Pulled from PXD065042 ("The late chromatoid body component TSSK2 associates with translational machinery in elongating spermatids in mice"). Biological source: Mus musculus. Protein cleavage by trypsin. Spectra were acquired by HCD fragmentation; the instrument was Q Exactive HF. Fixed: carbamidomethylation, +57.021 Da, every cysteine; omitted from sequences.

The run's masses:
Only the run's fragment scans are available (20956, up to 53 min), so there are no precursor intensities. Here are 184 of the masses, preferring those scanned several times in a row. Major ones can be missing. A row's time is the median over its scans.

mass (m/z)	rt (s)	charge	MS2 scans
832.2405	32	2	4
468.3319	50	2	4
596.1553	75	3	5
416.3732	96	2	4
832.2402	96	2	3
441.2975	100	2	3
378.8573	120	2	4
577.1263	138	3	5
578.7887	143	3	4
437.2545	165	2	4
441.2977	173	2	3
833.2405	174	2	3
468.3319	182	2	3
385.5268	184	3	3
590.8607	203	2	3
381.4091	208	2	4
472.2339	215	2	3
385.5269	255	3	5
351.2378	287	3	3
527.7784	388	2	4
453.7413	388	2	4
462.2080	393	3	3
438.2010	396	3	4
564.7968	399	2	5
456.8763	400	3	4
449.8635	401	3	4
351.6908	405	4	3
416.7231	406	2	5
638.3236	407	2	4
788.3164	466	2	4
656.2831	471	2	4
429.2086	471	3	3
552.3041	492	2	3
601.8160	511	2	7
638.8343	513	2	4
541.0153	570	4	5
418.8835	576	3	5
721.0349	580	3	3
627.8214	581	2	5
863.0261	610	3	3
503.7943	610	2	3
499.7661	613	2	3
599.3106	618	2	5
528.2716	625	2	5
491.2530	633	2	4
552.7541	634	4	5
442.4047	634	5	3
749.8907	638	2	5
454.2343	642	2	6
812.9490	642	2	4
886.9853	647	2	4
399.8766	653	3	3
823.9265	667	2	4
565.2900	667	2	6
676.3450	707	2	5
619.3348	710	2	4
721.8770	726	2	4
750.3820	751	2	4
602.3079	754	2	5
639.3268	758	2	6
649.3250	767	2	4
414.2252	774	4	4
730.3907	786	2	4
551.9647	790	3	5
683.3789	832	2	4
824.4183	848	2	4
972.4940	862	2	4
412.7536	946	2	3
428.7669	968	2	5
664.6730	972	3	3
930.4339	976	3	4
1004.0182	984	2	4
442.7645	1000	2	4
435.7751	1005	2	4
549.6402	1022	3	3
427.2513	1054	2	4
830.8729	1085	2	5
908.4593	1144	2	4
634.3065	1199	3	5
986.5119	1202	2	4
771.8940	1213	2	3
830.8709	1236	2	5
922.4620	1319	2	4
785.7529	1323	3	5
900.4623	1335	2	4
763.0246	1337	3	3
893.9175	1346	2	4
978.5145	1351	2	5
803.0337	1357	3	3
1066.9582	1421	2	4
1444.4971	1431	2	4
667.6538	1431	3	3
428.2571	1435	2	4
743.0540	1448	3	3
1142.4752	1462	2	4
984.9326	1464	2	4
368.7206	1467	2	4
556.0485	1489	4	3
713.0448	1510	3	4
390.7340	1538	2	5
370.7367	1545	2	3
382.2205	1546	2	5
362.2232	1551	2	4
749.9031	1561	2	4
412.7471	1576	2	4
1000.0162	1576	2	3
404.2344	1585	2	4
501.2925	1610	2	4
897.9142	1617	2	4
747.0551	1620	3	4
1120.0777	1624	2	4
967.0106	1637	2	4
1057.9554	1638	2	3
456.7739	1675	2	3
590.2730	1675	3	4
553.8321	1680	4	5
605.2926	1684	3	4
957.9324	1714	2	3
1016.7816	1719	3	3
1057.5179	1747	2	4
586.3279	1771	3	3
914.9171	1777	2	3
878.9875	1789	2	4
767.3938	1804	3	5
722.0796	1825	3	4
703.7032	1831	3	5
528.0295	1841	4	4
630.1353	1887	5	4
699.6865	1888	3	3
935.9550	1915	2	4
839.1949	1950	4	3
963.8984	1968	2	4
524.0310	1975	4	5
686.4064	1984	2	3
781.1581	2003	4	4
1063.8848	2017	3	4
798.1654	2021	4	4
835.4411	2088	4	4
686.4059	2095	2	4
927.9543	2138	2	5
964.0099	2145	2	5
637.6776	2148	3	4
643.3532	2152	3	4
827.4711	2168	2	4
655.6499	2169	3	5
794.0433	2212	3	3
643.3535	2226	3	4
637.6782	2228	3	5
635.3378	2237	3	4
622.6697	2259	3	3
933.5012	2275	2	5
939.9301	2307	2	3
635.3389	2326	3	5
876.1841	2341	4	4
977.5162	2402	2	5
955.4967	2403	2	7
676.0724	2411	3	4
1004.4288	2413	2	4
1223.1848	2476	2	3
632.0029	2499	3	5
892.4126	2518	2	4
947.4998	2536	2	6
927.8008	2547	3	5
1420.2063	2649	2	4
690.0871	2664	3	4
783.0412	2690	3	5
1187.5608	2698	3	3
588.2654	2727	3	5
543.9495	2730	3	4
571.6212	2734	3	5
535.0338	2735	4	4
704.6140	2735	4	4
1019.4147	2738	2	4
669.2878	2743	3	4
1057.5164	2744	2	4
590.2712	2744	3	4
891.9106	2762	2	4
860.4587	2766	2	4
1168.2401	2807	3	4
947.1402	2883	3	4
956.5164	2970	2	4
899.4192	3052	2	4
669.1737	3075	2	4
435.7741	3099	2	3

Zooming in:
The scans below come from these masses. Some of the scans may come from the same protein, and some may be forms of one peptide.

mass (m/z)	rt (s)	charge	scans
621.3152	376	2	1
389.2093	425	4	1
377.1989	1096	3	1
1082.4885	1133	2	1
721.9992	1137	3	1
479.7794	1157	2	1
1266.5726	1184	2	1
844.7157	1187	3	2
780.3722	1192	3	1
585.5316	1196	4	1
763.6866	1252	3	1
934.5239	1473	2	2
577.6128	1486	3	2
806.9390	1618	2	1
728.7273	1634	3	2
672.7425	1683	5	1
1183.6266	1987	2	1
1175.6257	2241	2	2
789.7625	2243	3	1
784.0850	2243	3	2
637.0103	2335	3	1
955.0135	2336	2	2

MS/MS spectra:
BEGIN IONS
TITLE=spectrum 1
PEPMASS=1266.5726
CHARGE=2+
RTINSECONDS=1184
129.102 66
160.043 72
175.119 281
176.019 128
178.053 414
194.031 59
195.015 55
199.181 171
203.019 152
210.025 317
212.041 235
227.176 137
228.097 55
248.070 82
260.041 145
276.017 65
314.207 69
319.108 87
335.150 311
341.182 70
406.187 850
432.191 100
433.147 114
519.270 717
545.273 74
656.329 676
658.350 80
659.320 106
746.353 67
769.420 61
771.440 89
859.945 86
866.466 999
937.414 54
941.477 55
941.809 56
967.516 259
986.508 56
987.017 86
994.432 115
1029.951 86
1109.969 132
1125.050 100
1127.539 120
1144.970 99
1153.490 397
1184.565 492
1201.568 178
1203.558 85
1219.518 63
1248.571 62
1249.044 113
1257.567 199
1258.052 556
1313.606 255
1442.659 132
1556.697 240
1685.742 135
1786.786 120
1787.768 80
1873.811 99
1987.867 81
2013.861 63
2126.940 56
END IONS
Fragment annotation: 175.119 [y1 +R]; 335.150 [y2 +C]; 406.187 [y3 +A]; 519.270 [y4 +L]; 656.329 [y5 +H]; 769.420 [y6 +L]; 866.466 [y7 +P]; 967.516 [y8 +T]; 1127.539 [y9 +C]; 1184.565 [y10 +G]; 1313.606 [y11 +E]; 1442.659 [y12 +E]; 1556.697 [y13 +N]; 1685.742 [y14 +E]; 1786.786 [y15 +T]; 1873.811 [y16 +S]; 937.414 [y16²⁺]; 1987.867 [y17 +N]; 994.432 [y17²⁺]; 1029.951 [y18²⁺ +A]; 1109.969 [y19²⁺ +C]; 1153.490 [y20²⁺ +S]; 227.176 [b2 +II]; 314.207 [b3 +S]; 545.273 [b5 +CA]; 659.320 [b6 +N]; 746.353 [b7 +S]; 1219.518 [b11]; 2013.861 [b18]; 2126.940 [b19 +L]; 1144.970 [y20-NH3²⁺]; 199.181 [a2]; 1257.567 [prec-H2O²⁺]; 1258.052 [prec-NH3²⁺]; 248.070 [SC internal]; 319.108 [SCA internal]; 432.191 [ISCA internal]; 433.147 [SCAN internal]
Rank 1: IISCANSTENEEGCTPLHLACR (prob. 99%)
Protein: 85/88 kDa calcium-independent phospholipase A2 (Pla2g6, P97819)

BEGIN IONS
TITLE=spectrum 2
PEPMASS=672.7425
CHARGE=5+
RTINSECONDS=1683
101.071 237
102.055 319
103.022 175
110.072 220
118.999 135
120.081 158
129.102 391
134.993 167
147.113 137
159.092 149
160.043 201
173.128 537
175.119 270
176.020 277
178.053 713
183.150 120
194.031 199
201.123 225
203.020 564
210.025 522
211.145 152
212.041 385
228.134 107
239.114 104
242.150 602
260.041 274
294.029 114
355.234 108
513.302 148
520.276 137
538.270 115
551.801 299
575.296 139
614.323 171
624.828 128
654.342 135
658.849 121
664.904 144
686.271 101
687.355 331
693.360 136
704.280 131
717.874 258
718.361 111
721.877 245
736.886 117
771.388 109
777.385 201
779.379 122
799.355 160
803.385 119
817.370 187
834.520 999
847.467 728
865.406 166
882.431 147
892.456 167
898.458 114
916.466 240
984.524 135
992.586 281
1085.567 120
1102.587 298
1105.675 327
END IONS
Fragment annotation: 175.119 [y1 +R]; 847.467 [y7]; 984.524 [y8 +H]; 1085.567 [y9 +T]; 614.323 [y11²⁺ +AA]; 693.360 [y13²⁺ +SA]; 721.877 [y14²⁺ +G]; 201.123 [b2 +TV]; 865.406 [b8]; 538.270 [b10²⁺ +PI]; 658.849 [b12²⁺ +IQ]; 687.355 [b13²⁺ +G]; 736.886 [b14²⁺ +V]; 777.385 [y15-NH3²⁺]; 771.388 [b15-H2O²⁺]; 173.128 [a2]; 228.134 [VGA internal]; 355.234 [IIQ internal]; 101.071 [Imm-Q]; 102.055 [Imm-E]; 110.072 [Imm-H]; 120.081 [Imm-F]
Rank 1: TVGADHHFPIIQGVSTEQGSAAATHPLFSLDR (prob. 90%)
Protein: 85/88 kDa calcium-independent phospholipase A2 (Pla2g6, P97819)

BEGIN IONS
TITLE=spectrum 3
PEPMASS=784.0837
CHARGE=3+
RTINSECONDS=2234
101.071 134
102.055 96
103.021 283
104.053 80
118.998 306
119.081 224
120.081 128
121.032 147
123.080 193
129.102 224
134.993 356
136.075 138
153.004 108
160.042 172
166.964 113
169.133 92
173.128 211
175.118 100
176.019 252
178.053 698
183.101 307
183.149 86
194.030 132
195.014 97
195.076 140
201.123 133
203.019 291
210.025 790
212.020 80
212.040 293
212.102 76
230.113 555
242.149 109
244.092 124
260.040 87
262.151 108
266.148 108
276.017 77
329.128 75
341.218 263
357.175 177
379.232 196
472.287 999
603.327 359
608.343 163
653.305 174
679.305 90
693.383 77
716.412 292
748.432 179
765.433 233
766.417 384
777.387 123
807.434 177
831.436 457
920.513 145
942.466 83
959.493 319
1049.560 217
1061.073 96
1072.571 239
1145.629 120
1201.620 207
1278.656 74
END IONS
Fragment annotation: 175.118 [y1 +R]; 262.151 [y2 +S]; 472.287 [y4 +PI]; 603.327 [y5 +M]; 716.412 [y6 +L]; 831.436 [y7 +D]; 959.493 [y8 +Q]; 1072.571 [y9 +L]; 1201.620 [y10 +E]; 1061.073 [y19²⁺]; 230.113 [b2 +TQ]; 608.343 [b6]; 1278.656 [b12]; 942.466 [y8-NH3]; 212.102 [b2-H2O]; 266.148 [PPA internal]; 357.175 [NLE internal]; 379.232 [PPAI internal]; 101.071 [Imm-Q]; 102.055 [Imm-E]; 104.053 [Imm-M]
Rank 1: TQPPAISLNNLELQDLMPISR (prob. 90%)
Protein: 85/88 kDa calcium-independent phospholipase A2 (Pla2g6, P97819)

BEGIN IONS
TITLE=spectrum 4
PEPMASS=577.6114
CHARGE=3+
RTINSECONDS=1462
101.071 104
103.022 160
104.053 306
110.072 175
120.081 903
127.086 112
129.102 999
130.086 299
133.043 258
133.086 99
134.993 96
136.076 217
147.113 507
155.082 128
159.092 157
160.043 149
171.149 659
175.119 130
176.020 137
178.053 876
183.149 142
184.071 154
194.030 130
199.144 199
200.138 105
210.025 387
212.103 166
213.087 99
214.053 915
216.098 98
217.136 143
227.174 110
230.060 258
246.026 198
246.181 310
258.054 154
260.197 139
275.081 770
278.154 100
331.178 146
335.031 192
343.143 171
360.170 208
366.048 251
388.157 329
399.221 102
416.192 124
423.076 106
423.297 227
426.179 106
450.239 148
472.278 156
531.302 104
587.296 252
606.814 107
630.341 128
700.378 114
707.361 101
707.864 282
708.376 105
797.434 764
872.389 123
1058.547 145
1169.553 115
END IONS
Fragment annotation: 147.113 [y1 +K]; 278.154 [y2 +M]; 450.239 [y4 +TA]; 587.296 [y5 +H]; 700.378 [y6 +I]; 797.434 [y7 +P]; 399.221 [y7²⁺]; 1058.547 [y10 +GGF]; 606.814 [y12²⁺ +GP]; 275.081 [b2 +CN]; 129.102 [y1-H2O]; 130.086 [y1-NH3]; 331.178 [y3-H2O]; 258.054 [b2-NH3]; 133.043 [a1]; 360.170 [a3]; 212.103 [GPG internal]; 343.143 [MGPG internal]; 104.053 [Imm-M]; 110.072 [Imm-H]; 120.081 [Imm-F]
Rank 1: CNIMGPGGFPIHTAMK (prob. 99%)
Protein: 85/88 kDa calcium-independent phospholipase A2 (Pla2g6, P97819)

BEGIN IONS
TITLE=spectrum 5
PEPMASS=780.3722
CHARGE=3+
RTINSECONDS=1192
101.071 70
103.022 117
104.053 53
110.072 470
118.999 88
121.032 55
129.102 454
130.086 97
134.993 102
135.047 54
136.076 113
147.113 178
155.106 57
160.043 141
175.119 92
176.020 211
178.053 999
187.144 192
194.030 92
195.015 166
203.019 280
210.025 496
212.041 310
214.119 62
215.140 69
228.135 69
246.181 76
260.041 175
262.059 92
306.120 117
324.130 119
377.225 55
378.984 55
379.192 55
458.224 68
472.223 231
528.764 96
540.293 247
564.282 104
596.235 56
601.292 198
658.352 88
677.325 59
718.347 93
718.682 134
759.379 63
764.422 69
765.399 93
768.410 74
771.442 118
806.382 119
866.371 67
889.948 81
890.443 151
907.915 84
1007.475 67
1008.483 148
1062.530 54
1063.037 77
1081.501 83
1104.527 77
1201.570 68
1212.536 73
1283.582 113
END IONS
Fragment annotation: 147.113 [y1 +K]; 246.181 [y2 +V]; 377.225 [y3 +M]; 866.371 [y7]; 1081.501 [y9 +SK]; 1212.536 [y10 +M]; 1283.582 [y11 +A]; 1008.483 [y18²⁺]; 718.347 [y19³⁺ +H]; 324.130 [b3 +GEH]; 596.235 [b6 +GNT]; 806.382 [b8 +PL]; 472.223 [b9²⁺ +H]; 528.764 [b10²⁺ +L]; 564.282 [b11²⁺ +A]; 129.102 [y1-H2O]; 130.086 [y1-NH3]; 306.120 [b3-H2O]; 104.053 [Imm-M]; 110.072 [Imm-H]; 718.682 [y19³⁺ iso1]
Rank 1: GEHGNTPLHLAMSKDNMEMVK (prob. 99%)
Protein: 85/88 kDa calcium-independent phospholipase A2 (Pla2g6, P97819)

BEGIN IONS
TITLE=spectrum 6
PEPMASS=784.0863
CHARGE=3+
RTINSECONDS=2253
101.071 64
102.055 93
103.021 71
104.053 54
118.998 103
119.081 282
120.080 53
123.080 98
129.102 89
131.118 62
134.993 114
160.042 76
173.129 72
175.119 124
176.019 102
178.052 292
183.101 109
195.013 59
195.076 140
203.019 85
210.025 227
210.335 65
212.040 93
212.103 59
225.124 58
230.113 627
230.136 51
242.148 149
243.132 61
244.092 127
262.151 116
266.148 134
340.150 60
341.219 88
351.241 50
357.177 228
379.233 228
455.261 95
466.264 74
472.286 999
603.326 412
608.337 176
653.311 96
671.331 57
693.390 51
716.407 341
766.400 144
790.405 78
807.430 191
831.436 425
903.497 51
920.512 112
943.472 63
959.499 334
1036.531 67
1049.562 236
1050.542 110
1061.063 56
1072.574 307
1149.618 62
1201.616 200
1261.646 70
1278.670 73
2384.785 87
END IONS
The same precursor as scan 3 and at about the same time. Shared peaks include that scan's y4, y5, y6, y7, y8, y9, y10 and y19²⁺.
Fragment annotation: 175.119 [y1 +R]; 262.151 [y2 +S]; 472.286 [y4 +PI]; 603.326 [y5 +M]; 716.407 [y6 +L]; 831.436 [y7 +D]; 959.499 [y8 +Q]; 1072.574 [y9 +L]; 1201.616 [y10 +E]; 1061.063 [y19²⁺]; 230.113 [b2 +TQ]; 608.337 [b6]; 1036.531 [b10]; 1149.618 [b11 +L]; 1278.670 [b12 +E]; 455.261 [y4-NH3]; 212.103 [b2-H2O]; 1261.646 [b12-NH3]; 225.124 [LE-H2O internal]; 242.148 [LQ internal]; 243.132 [LE internal]; 244.092 [QD internal]; 266.148 [PPA internal]; 357.177 [NLE internal]; 379.233 [PPAI internal]; 466.264 [PPAIS internal]; 101.071 [Imm-Q]; 102.055 [Imm-E]; 104.053 [Imm-M]
Rank 1: TQPPAISLNNLELQDLMPISR (prob. 99%)
Protein: 85/88 kDa calcium-independent phospholipase A2 (Pla2g6, P97819)

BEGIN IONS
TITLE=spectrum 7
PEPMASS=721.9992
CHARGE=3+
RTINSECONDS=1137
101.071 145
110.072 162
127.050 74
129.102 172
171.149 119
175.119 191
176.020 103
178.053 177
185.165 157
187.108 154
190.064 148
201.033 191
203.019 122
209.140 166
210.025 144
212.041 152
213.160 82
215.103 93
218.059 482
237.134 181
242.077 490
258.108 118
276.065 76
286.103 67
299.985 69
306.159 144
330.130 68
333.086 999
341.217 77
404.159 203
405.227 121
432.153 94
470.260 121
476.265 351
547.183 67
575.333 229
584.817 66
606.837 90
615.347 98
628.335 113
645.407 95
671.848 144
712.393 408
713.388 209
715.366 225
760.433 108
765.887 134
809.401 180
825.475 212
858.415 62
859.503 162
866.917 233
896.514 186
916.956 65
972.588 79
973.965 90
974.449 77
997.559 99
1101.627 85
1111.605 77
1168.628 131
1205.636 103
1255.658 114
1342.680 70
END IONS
Fragment annotation: 175.119 [y1 +R]; 306.159 [y2 +M]; 405.227 [y3 +V]; 476.265 [y4 +A]; 575.333 [y5 +V]; 712.393 [y6 +H]; 825.475 [y7 +L]; 896.514 [y8 +A]; 997.559 [y9 +T]; 1111.605 [y10 +N]; 1168.628 [y11 +G]; 584.817 [y11²⁺]; 1255.658 [y12 +S]; 628.335 [y12²⁺]; 1342.680 [y13 +S]; 671.848 [y13²⁺]; 715.366 [y14²⁺ +S]; 765.887 [y15²⁺ +T]; 809.401 [y16²⁺ +S]; 866.917 [y17²⁺ +D]; 973.965 [y19²⁺ +DV]; 218.059 [b2 +GC]; 333.086 [b3 +D]; 432.153 [b4 +V]; 547.183 [b5 +D]; 190.064 [a2]; 404.159 [a4]; 187.108 [DV-CO internal]; 209.140 [HV-CO internal]; 215.103 [DV internal]; 237.134 [HV internal]; 276.065 [CD internal]; 330.130 [DVD internal]; 110.072 [Imm-H]
Rank 1: GCDVDSTSSSGNTALHVAVMR (prob. 99%)
Protein: 85/88 kDa calcium-independent phospholipase A2 (Pla2g6, P97819)
Probable second peptide in the scan: VIQEIVDKSGVVR, charge 2, m/z 721.42; its peaks: 213.160 [b2]; 341.217 [b3]; 470.260 [b4]; 645.407 [y6]; 760.433 [y7]; 859.503 [y8]; 972.588 [y9]; 1101.627 [y10]

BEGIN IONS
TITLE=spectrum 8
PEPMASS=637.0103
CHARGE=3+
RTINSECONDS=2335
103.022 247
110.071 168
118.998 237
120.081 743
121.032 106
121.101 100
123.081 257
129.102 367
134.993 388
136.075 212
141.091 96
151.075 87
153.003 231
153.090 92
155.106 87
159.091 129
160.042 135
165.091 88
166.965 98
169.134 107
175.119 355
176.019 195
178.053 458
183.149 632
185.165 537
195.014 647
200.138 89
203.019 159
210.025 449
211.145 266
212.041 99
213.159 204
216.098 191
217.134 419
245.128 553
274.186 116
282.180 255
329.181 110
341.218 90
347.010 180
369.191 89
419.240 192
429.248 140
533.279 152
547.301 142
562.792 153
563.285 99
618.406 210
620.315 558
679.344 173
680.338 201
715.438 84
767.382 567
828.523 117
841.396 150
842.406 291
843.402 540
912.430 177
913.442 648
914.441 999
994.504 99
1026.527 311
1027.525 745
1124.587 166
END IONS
Fragment annotation: 175.119 [y1 +R]; 419.240 [y3 +PF]; 533.279 [y4 +N]; 620.315 [y5 +S]; 767.382 [y6 +F]; 994.504 [y8 +NL]; 213.159 [b2 +LV]; 185.165 [a2]; 329.181 [NTL internal]; 120.081 [Imm-F]
Rank 1: LVNTLSSVTNLFSNPFR (prob. 90%)
Protein: 85/88 kDa calcium-independent phospholipase A2 (Pla2g6, P97819)

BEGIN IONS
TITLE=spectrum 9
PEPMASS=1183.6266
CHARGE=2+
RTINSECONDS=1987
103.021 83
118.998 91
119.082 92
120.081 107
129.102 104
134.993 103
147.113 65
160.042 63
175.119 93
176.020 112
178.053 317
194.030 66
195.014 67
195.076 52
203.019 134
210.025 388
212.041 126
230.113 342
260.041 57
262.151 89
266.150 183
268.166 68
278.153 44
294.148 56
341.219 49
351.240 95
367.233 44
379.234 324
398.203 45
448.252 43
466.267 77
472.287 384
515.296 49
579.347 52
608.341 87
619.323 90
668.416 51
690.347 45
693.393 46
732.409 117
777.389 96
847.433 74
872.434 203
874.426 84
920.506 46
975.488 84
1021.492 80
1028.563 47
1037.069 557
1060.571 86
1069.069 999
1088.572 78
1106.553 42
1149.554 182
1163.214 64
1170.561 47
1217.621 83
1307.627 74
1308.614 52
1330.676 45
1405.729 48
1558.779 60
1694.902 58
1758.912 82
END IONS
Relative to scan 6, the neutral mass is about 16.00 Da heavier. Recurring here: that scan's b2, b6, y1, y2 and y4. Shifted by that mass: scan 6's y5 to 619.323, y6 to 732.409, y7 to 847.433, y8 to 975.488, y9 to 1088.572.
Fragment annotation: 175.119 [y1 +R]; 262.151 [y2 +S]; 472.287 [y4 +PI]; 619.323 [y5 +M[Oxidation]]; 732.409 [y6 +L]; 847.433 [y7 +D]; 975.488 [y8 +Q]; 1088.572 [y9 +L]; 1217.621 [y10 +E]; 1558.779 [y13 +NNL]; 1758.912 [y15 +SL]; 1069.069 [y19²⁺]; 230.113 [b2 +TQ]; 608.341 [b6]; 1694.902 [y15-CH4SO]; 1037.069 [y19-CH4SO²⁺]; 266.150 [PPA internal]; 379.234 [PPAI internal]; 466.267 [PPAIS internal]; 579.347 [PPAISL internal]
Rank 1: TQPPAISLNNLELQDLM[Oxidation]PISR (prob. 99%)
Protein: 85/88 kDa calcium-independent phospholipase A2 (Pla2g6, P97819)

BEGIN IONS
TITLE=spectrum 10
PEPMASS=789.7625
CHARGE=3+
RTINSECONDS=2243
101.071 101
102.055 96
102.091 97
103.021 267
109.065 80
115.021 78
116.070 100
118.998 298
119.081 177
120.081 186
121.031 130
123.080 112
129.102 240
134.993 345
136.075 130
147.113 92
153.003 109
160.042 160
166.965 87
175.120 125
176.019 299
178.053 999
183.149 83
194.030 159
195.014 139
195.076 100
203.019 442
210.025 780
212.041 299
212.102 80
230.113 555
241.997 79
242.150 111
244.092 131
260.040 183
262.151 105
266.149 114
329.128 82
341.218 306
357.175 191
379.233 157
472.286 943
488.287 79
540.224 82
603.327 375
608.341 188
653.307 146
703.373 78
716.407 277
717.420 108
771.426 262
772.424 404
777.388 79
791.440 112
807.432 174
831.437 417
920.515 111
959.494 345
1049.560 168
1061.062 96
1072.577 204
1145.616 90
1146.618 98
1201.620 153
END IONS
Fragment annotation: 175.120 [y1 +R]; 262.151 [y2 +S]; 472.286 [y4 +PI]; 603.327 [y5 +M]; 716.407 [y6 +L]; 831.437 [y7 +D]; 959.494 [y8 +Q]; 1072.577 [y9 +L]; 1201.620 [y10 +E]; 230.113 [b2 +TQ]; 212.102 [b2-H2O]; 357.175 [NLE internal]; 101.071 [Imm-Q]; 102.055 [Imm-E]
Rank 1: TQP[Oxidation]PAISLNNLELQDLMPISR as its M+1 isotope (prob. 25%); alternatively TQPP[Oxidation]AISLNNLELQDLMPISR as its M+1 isotope (prob. 25%)
The doubt is over which residue is modified.
Protein: 85/88 kDa calcium-independent phospholipase A2 (Pla2g6, P97819), if the peptide is right

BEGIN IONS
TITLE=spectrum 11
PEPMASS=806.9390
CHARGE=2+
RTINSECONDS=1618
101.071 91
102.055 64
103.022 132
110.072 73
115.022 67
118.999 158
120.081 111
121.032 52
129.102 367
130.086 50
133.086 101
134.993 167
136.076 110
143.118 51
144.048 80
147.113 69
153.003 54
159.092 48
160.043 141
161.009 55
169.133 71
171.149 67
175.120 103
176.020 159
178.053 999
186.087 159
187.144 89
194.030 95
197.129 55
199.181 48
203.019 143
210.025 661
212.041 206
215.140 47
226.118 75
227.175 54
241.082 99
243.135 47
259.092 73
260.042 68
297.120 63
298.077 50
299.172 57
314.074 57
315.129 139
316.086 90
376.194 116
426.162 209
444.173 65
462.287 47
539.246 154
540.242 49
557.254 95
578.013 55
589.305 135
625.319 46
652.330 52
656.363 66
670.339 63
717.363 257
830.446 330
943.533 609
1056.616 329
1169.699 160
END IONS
Fragment annotation: 175.120 [y1 +R]; 376.194 [y3 +SN]; 589.305 [y5 +NV]; 717.363 [y6 +Q]; 830.446 [y7 +L]; 943.533 [y8 +L]; 1056.616 [y9 +I]; 1169.699 [y10 +L]; 259.092 [b2 +EE]; 444.173 [b4 +GQ]; 557.254 [b5 +L]; 670.339 [b6 +I]; 241.082 [b2-H2O]; 426.162 [b4-H2O]; 539.246 [b5-H2O]; 652.330 [b6-H2O]; 102.055 [a1]; 297.120 [EGQ-H2O internal]; 299.172 [GQL internal]; 315.129 [EGQ internal]; 101.071 [Imm-Q]
Rank 1: EEGQLILLQNVSNR (prob. 99%)
Protein: 85/88 kDa calcium-independent phospholipase A2 (Pla2g6, P97819)

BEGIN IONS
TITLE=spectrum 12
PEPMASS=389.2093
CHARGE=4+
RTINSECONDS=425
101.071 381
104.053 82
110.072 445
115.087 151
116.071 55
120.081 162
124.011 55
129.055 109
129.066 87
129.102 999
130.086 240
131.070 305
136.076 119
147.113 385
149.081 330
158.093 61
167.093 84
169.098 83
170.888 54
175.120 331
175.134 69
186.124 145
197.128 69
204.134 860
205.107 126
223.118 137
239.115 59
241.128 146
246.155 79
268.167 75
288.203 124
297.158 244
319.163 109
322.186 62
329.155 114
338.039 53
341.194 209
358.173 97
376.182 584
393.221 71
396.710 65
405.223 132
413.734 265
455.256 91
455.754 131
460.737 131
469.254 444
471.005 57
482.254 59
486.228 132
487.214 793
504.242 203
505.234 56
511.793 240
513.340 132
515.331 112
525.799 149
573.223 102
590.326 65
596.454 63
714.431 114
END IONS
Fragment annotation: 147.113 [y1 +K]; 204.134 [y2 +G]; 319.163 [y3 +D]; 376.182 [y4 +G]; 504.242 [y5 +Q]; 341.194 [b6²⁺]; 405.223 [b7²⁺ +Q]; 469.254 [b8²⁺ +Q]; 525.799 [b9²⁺ +L]; 130.086 [y1-NH3]; 186.124 [y2-H2O]; 358.173 [y4-H2O]; 486.228 [y5-H2O]; 487.214 [y5-NH3]; 396.710 [b7-NH3²⁺]; 460.737 [b8-NH3²⁺]; 129.102 [a2]; 101.071 [Imm-Q]
Rank 1: VGRRPDQQLQGDGK (prob. 99%)
Protein: SERPINE1 mRNA-binding protein 1 (Serbp1, Q9CY58)

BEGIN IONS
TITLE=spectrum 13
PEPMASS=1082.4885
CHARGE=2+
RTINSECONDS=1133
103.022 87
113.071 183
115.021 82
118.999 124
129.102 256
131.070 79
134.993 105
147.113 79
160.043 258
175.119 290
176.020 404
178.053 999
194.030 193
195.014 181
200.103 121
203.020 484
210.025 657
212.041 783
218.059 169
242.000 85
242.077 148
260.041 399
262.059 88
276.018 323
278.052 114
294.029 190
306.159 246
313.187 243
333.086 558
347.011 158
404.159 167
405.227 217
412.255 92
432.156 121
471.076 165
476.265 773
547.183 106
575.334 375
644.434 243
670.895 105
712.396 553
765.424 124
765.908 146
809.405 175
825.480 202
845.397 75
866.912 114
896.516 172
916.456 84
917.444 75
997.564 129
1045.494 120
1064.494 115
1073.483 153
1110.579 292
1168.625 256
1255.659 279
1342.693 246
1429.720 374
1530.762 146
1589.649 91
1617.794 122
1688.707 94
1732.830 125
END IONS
The same neutral mass as scan 7, at another charge and at about the same time. Recurring here: that scan's y7, y8, y9, y11, y12, y13, y16²⁺ and y17²⁺.
Fragment annotation: 175.119 [y1 +R]; 306.159 [y2 +M]; 405.227 [y3 +V]; 476.265 [y4 +A]; 575.334 [y5 +V]; 712.396 [y6 +H]; 825.480 [y7 +L]; 896.516 [y8 +A]; 997.564 [y9 +T]; 1168.625 [y11 +GN]; 1255.659 [y12 +S]; 1342.693 [y13 +S]; 1429.720 [y14 +S]; 1530.762 [y15 +T]; 1617.794 [y16 +S]; 809.405 [y16²⁺]; 1732.830 [y17 +D]; 866.912 [y17²⁺]; 916.456 [y18²⁺ +V]; 218.059 [b2 +GC]; 333.086 [b3 +D]; 432.156 [b4 +V]; 547.183 [b5 +D]; 1589.649 [b16]; 1688.707 [b17 +V]; 404.159 [a4]; 1073.483 [prec-H2O²⁺]
Rank 1: GCDVDSTSSSGNTALHVAVMR (prob. 99%)
Protein: 85/88 kDa calcium-independent phospholipase A2 (Pla2g6, P97819)

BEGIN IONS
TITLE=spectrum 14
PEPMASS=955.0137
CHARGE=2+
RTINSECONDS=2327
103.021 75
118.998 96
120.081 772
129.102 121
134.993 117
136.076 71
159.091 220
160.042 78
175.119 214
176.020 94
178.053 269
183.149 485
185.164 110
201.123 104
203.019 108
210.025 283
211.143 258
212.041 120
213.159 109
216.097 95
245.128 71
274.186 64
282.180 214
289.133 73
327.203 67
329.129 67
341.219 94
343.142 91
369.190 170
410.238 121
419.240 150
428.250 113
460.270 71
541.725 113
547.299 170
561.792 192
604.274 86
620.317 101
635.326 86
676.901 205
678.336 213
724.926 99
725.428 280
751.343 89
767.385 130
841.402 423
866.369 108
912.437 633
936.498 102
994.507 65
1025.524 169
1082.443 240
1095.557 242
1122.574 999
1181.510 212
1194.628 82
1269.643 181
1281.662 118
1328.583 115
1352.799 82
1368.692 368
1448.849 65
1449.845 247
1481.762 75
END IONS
The same neutral mass as scan 8, in a different charge state and at about the same time. Shared peaks include scan 8's b2, y1, y3, y5, y6 and y8.
Fragment annotation: 175.119 [y1 +R]; 419.240 [y3 +PF]; 620.317 [y5 +SN]; 767.385 [y6 +F]; 994.507 [y8 +NL]; 1095.557 [y9 +T]; 1194.628 [y10 +V]; 1281.662 [y11 +S]; 1368.692 [y12 +S]; 1481.762 [y13 +L]; 213.159 [b2 +LV]; 327.203 [b3 +N]; 428.250 [b4 +T]; 410.238 [b4-H2O]; 185.164 [a2]; 120.081 [Imm-F]
Rank 1: LVNTLSSVTNLFSNPFR (prob. 99%)
Protein: 85/88 kDa calcium-independent phospholipase A2 (Pla2g6, P97819)

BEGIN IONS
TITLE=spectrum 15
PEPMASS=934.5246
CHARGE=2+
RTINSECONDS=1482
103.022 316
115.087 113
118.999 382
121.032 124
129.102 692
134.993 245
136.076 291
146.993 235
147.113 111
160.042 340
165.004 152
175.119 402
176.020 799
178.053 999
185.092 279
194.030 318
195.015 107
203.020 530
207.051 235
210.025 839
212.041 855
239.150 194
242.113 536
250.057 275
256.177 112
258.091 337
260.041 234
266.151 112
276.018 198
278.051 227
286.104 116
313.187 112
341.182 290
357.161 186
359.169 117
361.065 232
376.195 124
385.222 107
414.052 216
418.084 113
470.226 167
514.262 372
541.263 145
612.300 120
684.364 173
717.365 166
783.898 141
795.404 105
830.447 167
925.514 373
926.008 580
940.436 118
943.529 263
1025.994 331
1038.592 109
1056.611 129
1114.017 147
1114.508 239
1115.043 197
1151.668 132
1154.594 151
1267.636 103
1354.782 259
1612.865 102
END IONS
Compared with scan 11, this peptide measures about 255.17 Da heavier. The peaks in common include that scan's y1, y3, y6, y7, y8 and y9. Shifted by that mass: scan 11's b2 to 514.262 (b4 here), b6 to 925.514 (b8 here).
Fragment annotation: 175.119 [y1 +R]; 376.195 [y3 +SN]; 717.365 [y6 +QNV]; 830.447 [y7 +L]; 943.529 [y8 +L]; 1056.611 [y9 +I]; 1354.782 [y12 +GQL]; 1612.865 [y14 +EE]; 256.177 [b2 +VR]; 385.222 [b3 +E]; 514.262 [b4 +E]; 925.514 [b8]; 1038.592 [b9 +L]; 1151.668 [b10 +L]; 359.169 [y3-NH3]; 239.150 [b2-NH3]; 795.404 [b7-NH3]; 926.008 [prec-NH3²⁺]
Rank 1: VREEGQLILLQNVSNR (prob. 99%)
Protein: 85/88 kDa calcium-independent phospholipase A2 (Pla2g6, P97819)

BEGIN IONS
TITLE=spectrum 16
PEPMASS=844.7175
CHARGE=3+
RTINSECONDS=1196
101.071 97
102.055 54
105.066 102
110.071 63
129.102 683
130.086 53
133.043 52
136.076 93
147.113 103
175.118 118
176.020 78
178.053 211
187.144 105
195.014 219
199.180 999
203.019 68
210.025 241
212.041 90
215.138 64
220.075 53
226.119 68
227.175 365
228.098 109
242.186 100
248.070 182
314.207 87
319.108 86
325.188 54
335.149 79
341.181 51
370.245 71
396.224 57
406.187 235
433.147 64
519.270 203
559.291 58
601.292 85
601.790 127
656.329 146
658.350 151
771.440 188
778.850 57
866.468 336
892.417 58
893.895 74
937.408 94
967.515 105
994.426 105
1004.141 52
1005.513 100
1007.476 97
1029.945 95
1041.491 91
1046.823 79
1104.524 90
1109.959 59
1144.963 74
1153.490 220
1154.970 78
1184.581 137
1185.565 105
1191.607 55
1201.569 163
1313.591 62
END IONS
The same neutral mass as scan 1, in a different charge state and at about the same time. Shared peaks include scan 1's y8, y10, y11, y16²⁺, y17²⁺, y18²⁺, y19²⁺ and y20²⁺.
Fragment annotation: 175.118 [y1 +R]; 335.149 [y2 +C]; 406.187 [y3 +A]; 519.270 [y4 +L]; 656.329 [y5 +H]; 866.468 [y7 +PL]; 967.515 [y8 +T]; 1184.581 [y10 +GC]; 1313.591 [y11 +E]; 778.850 [y13²⁺ +NE]; 893.895 [y15²⁺ +TE]; 937.408 [y16²⁺ +S]; 994.426 [y17²⁺ +N]; 1029.945 [y18²⁺ +A]; 1109.959 [y19²⁺ +C]; 1153.490 [y20²⁺ +S]; 227.175 [b2 +II]; 314.207 [b3 +S]; 1144.963 [y20-NH3²⁺]; 199.180 [a2]; 220.075 [SC-CO internal]; 248.070 [SC internal]; 319.108 [SCA internal]; 433.147 [SCAN internal]; 102.055 [Imm-E]; 110.071 [Imm-H]; 133.043 [Imm-C(cam)]
Rank 1: IISCANSTENEEGCTPLHLACR (prob. 99%)
Protein: 85/88 kDa calcium-independent phospholipase A2 (Pla2g6, P97819)

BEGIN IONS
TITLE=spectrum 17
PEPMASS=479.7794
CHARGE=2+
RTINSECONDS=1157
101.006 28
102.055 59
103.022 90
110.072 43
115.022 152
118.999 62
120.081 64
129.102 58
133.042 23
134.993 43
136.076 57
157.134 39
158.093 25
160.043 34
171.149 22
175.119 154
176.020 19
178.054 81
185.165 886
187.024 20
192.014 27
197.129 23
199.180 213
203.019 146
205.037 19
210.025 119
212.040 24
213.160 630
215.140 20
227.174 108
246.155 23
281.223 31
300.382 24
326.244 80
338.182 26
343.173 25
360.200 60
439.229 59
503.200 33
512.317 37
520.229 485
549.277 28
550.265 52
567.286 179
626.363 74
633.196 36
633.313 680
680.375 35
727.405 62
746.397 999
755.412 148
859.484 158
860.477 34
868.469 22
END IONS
Fragment annotation: 175.119 [y1 +R]; 246.155 [y2 +A]; 360.200 [y3 +N]; 520.229 [y4 +C]; 633.313 [y5 +L]; 746.397 [y6 +L]; 859.484 [y7 +L]; 213.160 [b2 +VL]; 326.244 [b3 +L]; 158.093 [y1-NH3]; 343.173 [y3-NH3]; 503.200 [y4-NH3]; 185.165 [a2]; 199.180 [LL-CO internal]; 227.174 [LL internal]; 133.042 [Imm-C(cam)]
Rank 1: VLLLCNAR (prob. 99%)
Protein: 85/88 kDa calcium-independent phospholipase A2 (Pla2g6, P97819)

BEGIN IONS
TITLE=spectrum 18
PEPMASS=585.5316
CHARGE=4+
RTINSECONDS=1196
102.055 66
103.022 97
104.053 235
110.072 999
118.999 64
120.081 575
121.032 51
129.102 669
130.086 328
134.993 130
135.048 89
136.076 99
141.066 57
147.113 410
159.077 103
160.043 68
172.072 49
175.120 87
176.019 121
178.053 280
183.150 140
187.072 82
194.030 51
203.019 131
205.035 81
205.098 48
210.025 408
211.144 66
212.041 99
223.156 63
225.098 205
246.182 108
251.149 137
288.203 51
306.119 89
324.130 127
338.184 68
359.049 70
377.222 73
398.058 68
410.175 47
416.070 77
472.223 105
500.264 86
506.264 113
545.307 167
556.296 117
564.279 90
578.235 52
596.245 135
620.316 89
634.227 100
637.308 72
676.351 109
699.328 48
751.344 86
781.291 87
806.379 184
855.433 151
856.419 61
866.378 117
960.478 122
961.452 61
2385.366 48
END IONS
The same neutral mass as scan 5, at another charge and at about the same time. Recurring here: that scan's b6, b8, b9²⁺, b11²⁺, y1, y2, y3 and y7.
Fragment annotation: 147.113 [y1 +K]; 246.182 [y2 +V]; 377.222 [y3 +M]; 506.264 [y4 +E]; 637.308 [y5 +M]; 751.344 [y6 +N]; 866.378 [y7 +D]; 187.072 [b2 +GE]; 324.130 [b3 +H]; 596.245 [b6 +GNT]; 806.379 [b8 +PL]; 472.223 [b9²⁺ +H]; 564.279 [b11²⁺ +LA]; 129.102 [y1-H2O]; 130.086 [y1-NH3]; 306.119 [b3-H2O]; 578.235 [b6-H2O]; 159.077 [a2]; 410.175 [HGNT internal]; 102.055 [Imm-E]; 104.053 [Imm-M]; 110.072 [Imm-H]
Rank 1: GEHGNTPLHLAMSKDNMEMVK (prob. 99%)
Protein: 85/88 kDa calcium-independent phospholipase A2 (Pla2g6, P97819)

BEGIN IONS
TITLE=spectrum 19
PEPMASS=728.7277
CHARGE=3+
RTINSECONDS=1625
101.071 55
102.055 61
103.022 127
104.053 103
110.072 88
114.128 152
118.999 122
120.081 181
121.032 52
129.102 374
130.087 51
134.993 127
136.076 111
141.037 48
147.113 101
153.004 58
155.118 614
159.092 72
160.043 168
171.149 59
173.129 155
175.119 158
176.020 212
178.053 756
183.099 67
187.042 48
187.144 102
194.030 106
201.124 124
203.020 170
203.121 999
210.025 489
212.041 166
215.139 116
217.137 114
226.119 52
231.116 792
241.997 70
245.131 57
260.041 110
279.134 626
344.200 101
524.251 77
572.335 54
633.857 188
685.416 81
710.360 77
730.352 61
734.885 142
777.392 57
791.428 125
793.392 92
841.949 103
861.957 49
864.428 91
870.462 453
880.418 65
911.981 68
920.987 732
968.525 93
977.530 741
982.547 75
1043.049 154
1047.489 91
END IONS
Fragment annotation: 175.119 [y1 +R]; 572.335 [y4 +HLF]; 685.416 [y5 +L]; 982.547 [y8 +PAE]; 633.857 [y10²⁺ +RQ]; 734.885 [y12²⁺ +SD]; 791.428 [y13²⁺ +L]; 841.949 [y14²⁺ +T]; 870.462 [y15²⁺ +G]; 920.987 [y16²⁺ +T]; 977.530 [y17²⁺ +L]; 1043.049 [y18²⁺ +M]; 231.116 [b2 +VM]; 344.200 [b3 +L]; 861.957 [y15-NH3²⁺]; 911.981 [y16-H2O²⁺]; 968.525 [y17-H2O²⁺]; 203.121 [a2]; 173.129 [LS-CO internal]; 187.144 [LT-CO internal]; 201.124 [LS internal]; 215.139 [LT internal]; 217.137 [ML-CO internal]; 226.119 [QP internal]; 245.131 [ML internal]; 101.071 [Imm-Q]; 102.055 [Imm-E]; 104.053 [Imm-M]; 110.072 [Imm-H]; 120.081 [Imm-F]
Rank 1: VMLTGTLSDRQPAELHLFR (prob. 99%)
Protein: 85/88 kDa calcium-independent phospholipase A2 (Pla2g6, P97819)

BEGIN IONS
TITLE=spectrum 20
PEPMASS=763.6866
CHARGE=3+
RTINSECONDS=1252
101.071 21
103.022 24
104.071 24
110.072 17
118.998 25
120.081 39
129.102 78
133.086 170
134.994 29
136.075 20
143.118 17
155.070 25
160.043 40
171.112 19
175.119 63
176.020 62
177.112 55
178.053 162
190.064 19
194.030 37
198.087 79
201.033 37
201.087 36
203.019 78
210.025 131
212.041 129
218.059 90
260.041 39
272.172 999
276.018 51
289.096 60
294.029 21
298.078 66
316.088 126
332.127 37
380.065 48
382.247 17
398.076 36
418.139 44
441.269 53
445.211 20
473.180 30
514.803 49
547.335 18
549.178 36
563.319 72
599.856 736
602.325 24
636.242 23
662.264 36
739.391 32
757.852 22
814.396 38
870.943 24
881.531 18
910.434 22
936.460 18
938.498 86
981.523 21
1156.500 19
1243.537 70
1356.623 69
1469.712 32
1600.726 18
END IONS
Fragment annotation: 175.119 [y1 +R]; 272.172 [y2 +P]; 602.325 [y5 +SKD]; 739.391 [y6 +H]; 757.852 [y13²⁺]; 814.396 [y14²⁺ +I]; 870.943 [y15²⁺ +I]; 936.460 [y16²⁺ +M]; 218.059 [b2 +GC]; 289.096 [b3 +A]; 418.139 [b4 +E]; 549.178 [b5 +M]; 662.264 [b6 +I]; 190.064 [a2]; 332.127 [AEM internal]; 445.211 [AEMI internal]; 101.071 [Imm-Q]; 110.072 [Imm-H]
Rank 1: GCAEMIISMDSNQIHSKDPR (prob. 99%)
Protein: 85/88 kDa calcium-independent phospholipase A2 (Pla2g6, P97819)

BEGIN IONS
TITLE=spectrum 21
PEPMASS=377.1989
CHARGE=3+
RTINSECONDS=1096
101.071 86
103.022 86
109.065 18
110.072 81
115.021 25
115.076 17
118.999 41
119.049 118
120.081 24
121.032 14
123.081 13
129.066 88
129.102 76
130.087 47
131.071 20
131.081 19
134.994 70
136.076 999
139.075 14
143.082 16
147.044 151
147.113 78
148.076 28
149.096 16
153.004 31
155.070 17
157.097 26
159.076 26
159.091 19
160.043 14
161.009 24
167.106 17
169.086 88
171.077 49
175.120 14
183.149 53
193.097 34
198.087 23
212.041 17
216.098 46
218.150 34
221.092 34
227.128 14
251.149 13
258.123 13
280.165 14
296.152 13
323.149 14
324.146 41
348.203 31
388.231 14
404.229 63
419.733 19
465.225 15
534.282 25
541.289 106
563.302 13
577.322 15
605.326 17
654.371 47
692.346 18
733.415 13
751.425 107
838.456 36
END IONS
Fragment annotation: 147.113 [y1 +K]; 218.150 [y2 +A]; 404.229 [y3 +W]; 541.289 [y4 +H]; 654.371 [y5 +L]; 751.425 [y6 +P]; 838.456 [y7 +S]; 419.733 [y7²⁺]; 221.092 [b2 +YG]; 129.102 [y1-H2O]; 130.087 [y1-NH3]; 193.097 [a2]; 101.071 [GA-CO internal]; 129.066 [GA internal]; 131.081 [AS-CO internal]; 159.076 [AS internal]; 198.087 [GAS-H2O internal]; 216.098 [GAS internal]; 251.149 [LH internal]; 258.123 [WA internal]; 296.152 [HW-CO internal]; 324.146 [HW internal]; 348.203 [PLH internal]; 534.282 [PLHW internal]; 110.072 [Imm-H]; 136.076 [Imm-Y]; 159.091 [Imm-W]
Rank 1: YGASPLHWAK (prob. 99%)
Protein: 85/88 kDa calcium-independent phospholipase A2 (Pla2g6, P97819)

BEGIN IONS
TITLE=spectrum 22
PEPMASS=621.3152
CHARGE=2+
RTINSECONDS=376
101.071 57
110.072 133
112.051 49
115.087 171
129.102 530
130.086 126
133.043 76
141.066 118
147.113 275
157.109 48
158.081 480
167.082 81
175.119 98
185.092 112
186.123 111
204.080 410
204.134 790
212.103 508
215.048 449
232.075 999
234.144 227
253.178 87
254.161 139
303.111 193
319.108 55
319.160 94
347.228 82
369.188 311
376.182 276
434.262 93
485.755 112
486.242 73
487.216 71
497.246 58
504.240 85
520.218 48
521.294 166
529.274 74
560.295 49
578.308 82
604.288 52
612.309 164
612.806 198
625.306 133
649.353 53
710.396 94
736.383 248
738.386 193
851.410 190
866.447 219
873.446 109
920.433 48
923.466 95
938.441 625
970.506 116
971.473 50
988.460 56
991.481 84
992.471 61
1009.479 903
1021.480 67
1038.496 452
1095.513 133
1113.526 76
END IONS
Compared with scan 12, this peptide measures about 312.19 Da lighter. Recurring here: scan 12's y1, y2, y3, y4 and y5.
Fragment annotation: 147.113 [y1 +K]; 204.134 [y2 +G]; 319.160 [y3 +D]; 376.182 [y4 +G]; 504.240 [y5 +Q]; 873.446 [y8 +QQL]; 988.460 [y9 +D]; 254.161 [b2 +RP]; 369.188 [b3 +D]; 497.246 [b4 +Q]; 625.306 [b5 +Q]; 738.386 [b6 +L]; 866.447 [b7 +Q]; 923.466 [b8 +G]; 1038.496 [b9 +D]; 1095.513 [b10 +G]; 129.102 [y1-H2O]; 130.086 [y1-NH3]; 186.123 [y2-H2O]; 487.216 [y5-NH3]; 710.396 [a6]; 612.309 [prec-H2O²⁺]; 612.806 [prec-NH3²⁺]; 101.071 [Imm-Q]
Rank 1: RPDQQLQGDGK (prob. 99%)
Protein: SERPINE1 mRNA-binding protein 1 (Serbp1, Q9CY58)
Probable second peptide in the scan: ACASDSQSSISK, charge 2, m/z 620.78; its peaks: 232.075 [b2]; 234.144 [y2]; 303.111 [b3]; 347.228 [y3]; 434.262 [y4]; 521.294 [y5]; 649.353 [y6]; 736.383 [y7]; 851.410 [y8]; 938.441 [y9]; 1009.479 [y10]

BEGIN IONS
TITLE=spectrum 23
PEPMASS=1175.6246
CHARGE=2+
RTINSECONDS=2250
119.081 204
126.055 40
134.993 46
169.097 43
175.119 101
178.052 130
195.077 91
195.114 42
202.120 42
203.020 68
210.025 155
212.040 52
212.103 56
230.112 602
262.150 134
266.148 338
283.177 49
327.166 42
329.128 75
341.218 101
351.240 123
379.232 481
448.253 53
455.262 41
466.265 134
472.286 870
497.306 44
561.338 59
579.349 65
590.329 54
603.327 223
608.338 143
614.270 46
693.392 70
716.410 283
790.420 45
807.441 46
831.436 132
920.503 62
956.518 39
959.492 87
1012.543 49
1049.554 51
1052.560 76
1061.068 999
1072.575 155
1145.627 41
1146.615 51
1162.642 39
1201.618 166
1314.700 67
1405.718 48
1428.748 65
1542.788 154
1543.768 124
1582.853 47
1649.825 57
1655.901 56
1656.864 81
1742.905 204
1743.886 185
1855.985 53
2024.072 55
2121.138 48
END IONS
The same neutral mass as scan 6, at another charge and at about the same time. Recurring here: scan 6's y4, y5, y6, y7, y8, y9, y10 and y19²⁺.
Fragment annotation: 175.119 [y1 +R]; 262.150 [y2 +S]; 472.286 [y4 +PI]; 603.327 [y5 +M]; 716.410 [y6 +L]; 831.436 [y7 +D]; 959.492 [y8 +Q]; 1072.575 [y9 +L]; 1201.618 [y10 +E]; 1314.700 [y11 +L]; 1428.748 [y12 +N]; 1542.788 [y13 +N]; 1742.905 [y15 +SL]; 1855.985 [y16 +I]; 2024.072 [y18 +PA]; 1012.543 [y18²⁺]; 2121.138 [y19 +P]; 1061.068 [y19²⁺]; 230.112 [b2 +TQ]; 327.166 [b3 +P]; 608.338 [b6 +PAI]; 455.262 [y4-NH3]; 1052.560 [y19-NH3²⁺]; 212.103 [b2-H2O]; 590.329 [b6-H2O]; 202.120 [a2]; 169.097 [PA internal]; 195.114 [PP internal]; 266.148 [PPA internal]; 379.232 [PPAI internal]; 466.265 [PPAIS internal]; 579.349 [PPAISL internal]
Rank 1: TQPPAISLNNLELQDLMPISR (prob. 99%)
Protein: 85/88 kDa calcium-independent phospholipase A2 (Pla2g6, P97819)

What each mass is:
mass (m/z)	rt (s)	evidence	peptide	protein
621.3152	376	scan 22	RPDQQLQGDGK	Serbp1
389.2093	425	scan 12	VGRRPDQQLQGDGK	Serbp1
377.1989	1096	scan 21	YGASPLHWAK	Pla2g6
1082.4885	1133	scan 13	GCDVDSTSSSGNTALHVAVMR	Pla2g6
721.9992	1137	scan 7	GCDVDSTSSSGNTALHVAVMR	Pla2g6
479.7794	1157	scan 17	VLLLCNAR	Pla2g6
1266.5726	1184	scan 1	IISCANSTENEEGCTPLHLACR	Pla2g6
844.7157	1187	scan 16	IISCANSTENEEGCTPLHLACR	Pla2g6
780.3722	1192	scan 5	GEHGNTPLHLAMSKDNMEMVK	Pla2g6
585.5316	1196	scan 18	GEHGNTPLHLAMSKDNMEMVK	Pla2g6
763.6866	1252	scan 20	GCAEMIISMDSNQIHSKDPR	Pla2g6
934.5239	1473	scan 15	VREEGQLILLQNVSNR	Pla2g6
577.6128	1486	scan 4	CNIMGPGGFPIHTAMK	Pla2g6
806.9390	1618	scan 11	EEGQLILLQNVSNR	Pla2g6
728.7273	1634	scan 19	VMLTGTLSDRQPAELHLFR	Pla2g6
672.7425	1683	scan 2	TVGADHHFPIIQGVSTEQGSAAATHPLFSLDR	Pla2g6
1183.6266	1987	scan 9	TQPPAISLNNLELQDLM[Oxidation]PISR	Pla2g6
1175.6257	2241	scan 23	TQPPAISLNNLELQDLMPISR	Pla2g6
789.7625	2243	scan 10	TQP[Oxidation]PAISLNNLELQDLMPISR as its M+1 isotope (only a guess)	Pla2g6, if the peptide is right
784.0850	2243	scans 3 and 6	TQPPAISLNNLELQDLMPISR	Pla2g6
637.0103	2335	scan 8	LVNTLSSVTNLFSNPFR	Pla2g6
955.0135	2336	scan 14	LVNTLSSVTNLFSNPFR	Pla2g6

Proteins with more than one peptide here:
- Scans 1, 2, 3, 4, 5, 6, 7, 8, 9, 11, 13, 14, 15, 16, 17, 18, 19, 20, 21 and 23: 13 peptides of 85/88 kDa calcium-independent phospholipase A2 (Pla2g6, P97819). These scans cover residues 7-23, 38-53, 140-161, 238-261, 266-295, 307-327, 347-367, 408-460 and 583-601 of its 807 residues. Scan 10 may belong here too.
- Scans 12 and 22: 2 peptides of SERPINE1 mRNA-binding protein 1 (Serbp1, Q9CY58). These scans cover residues 109-122 of its 407 residues.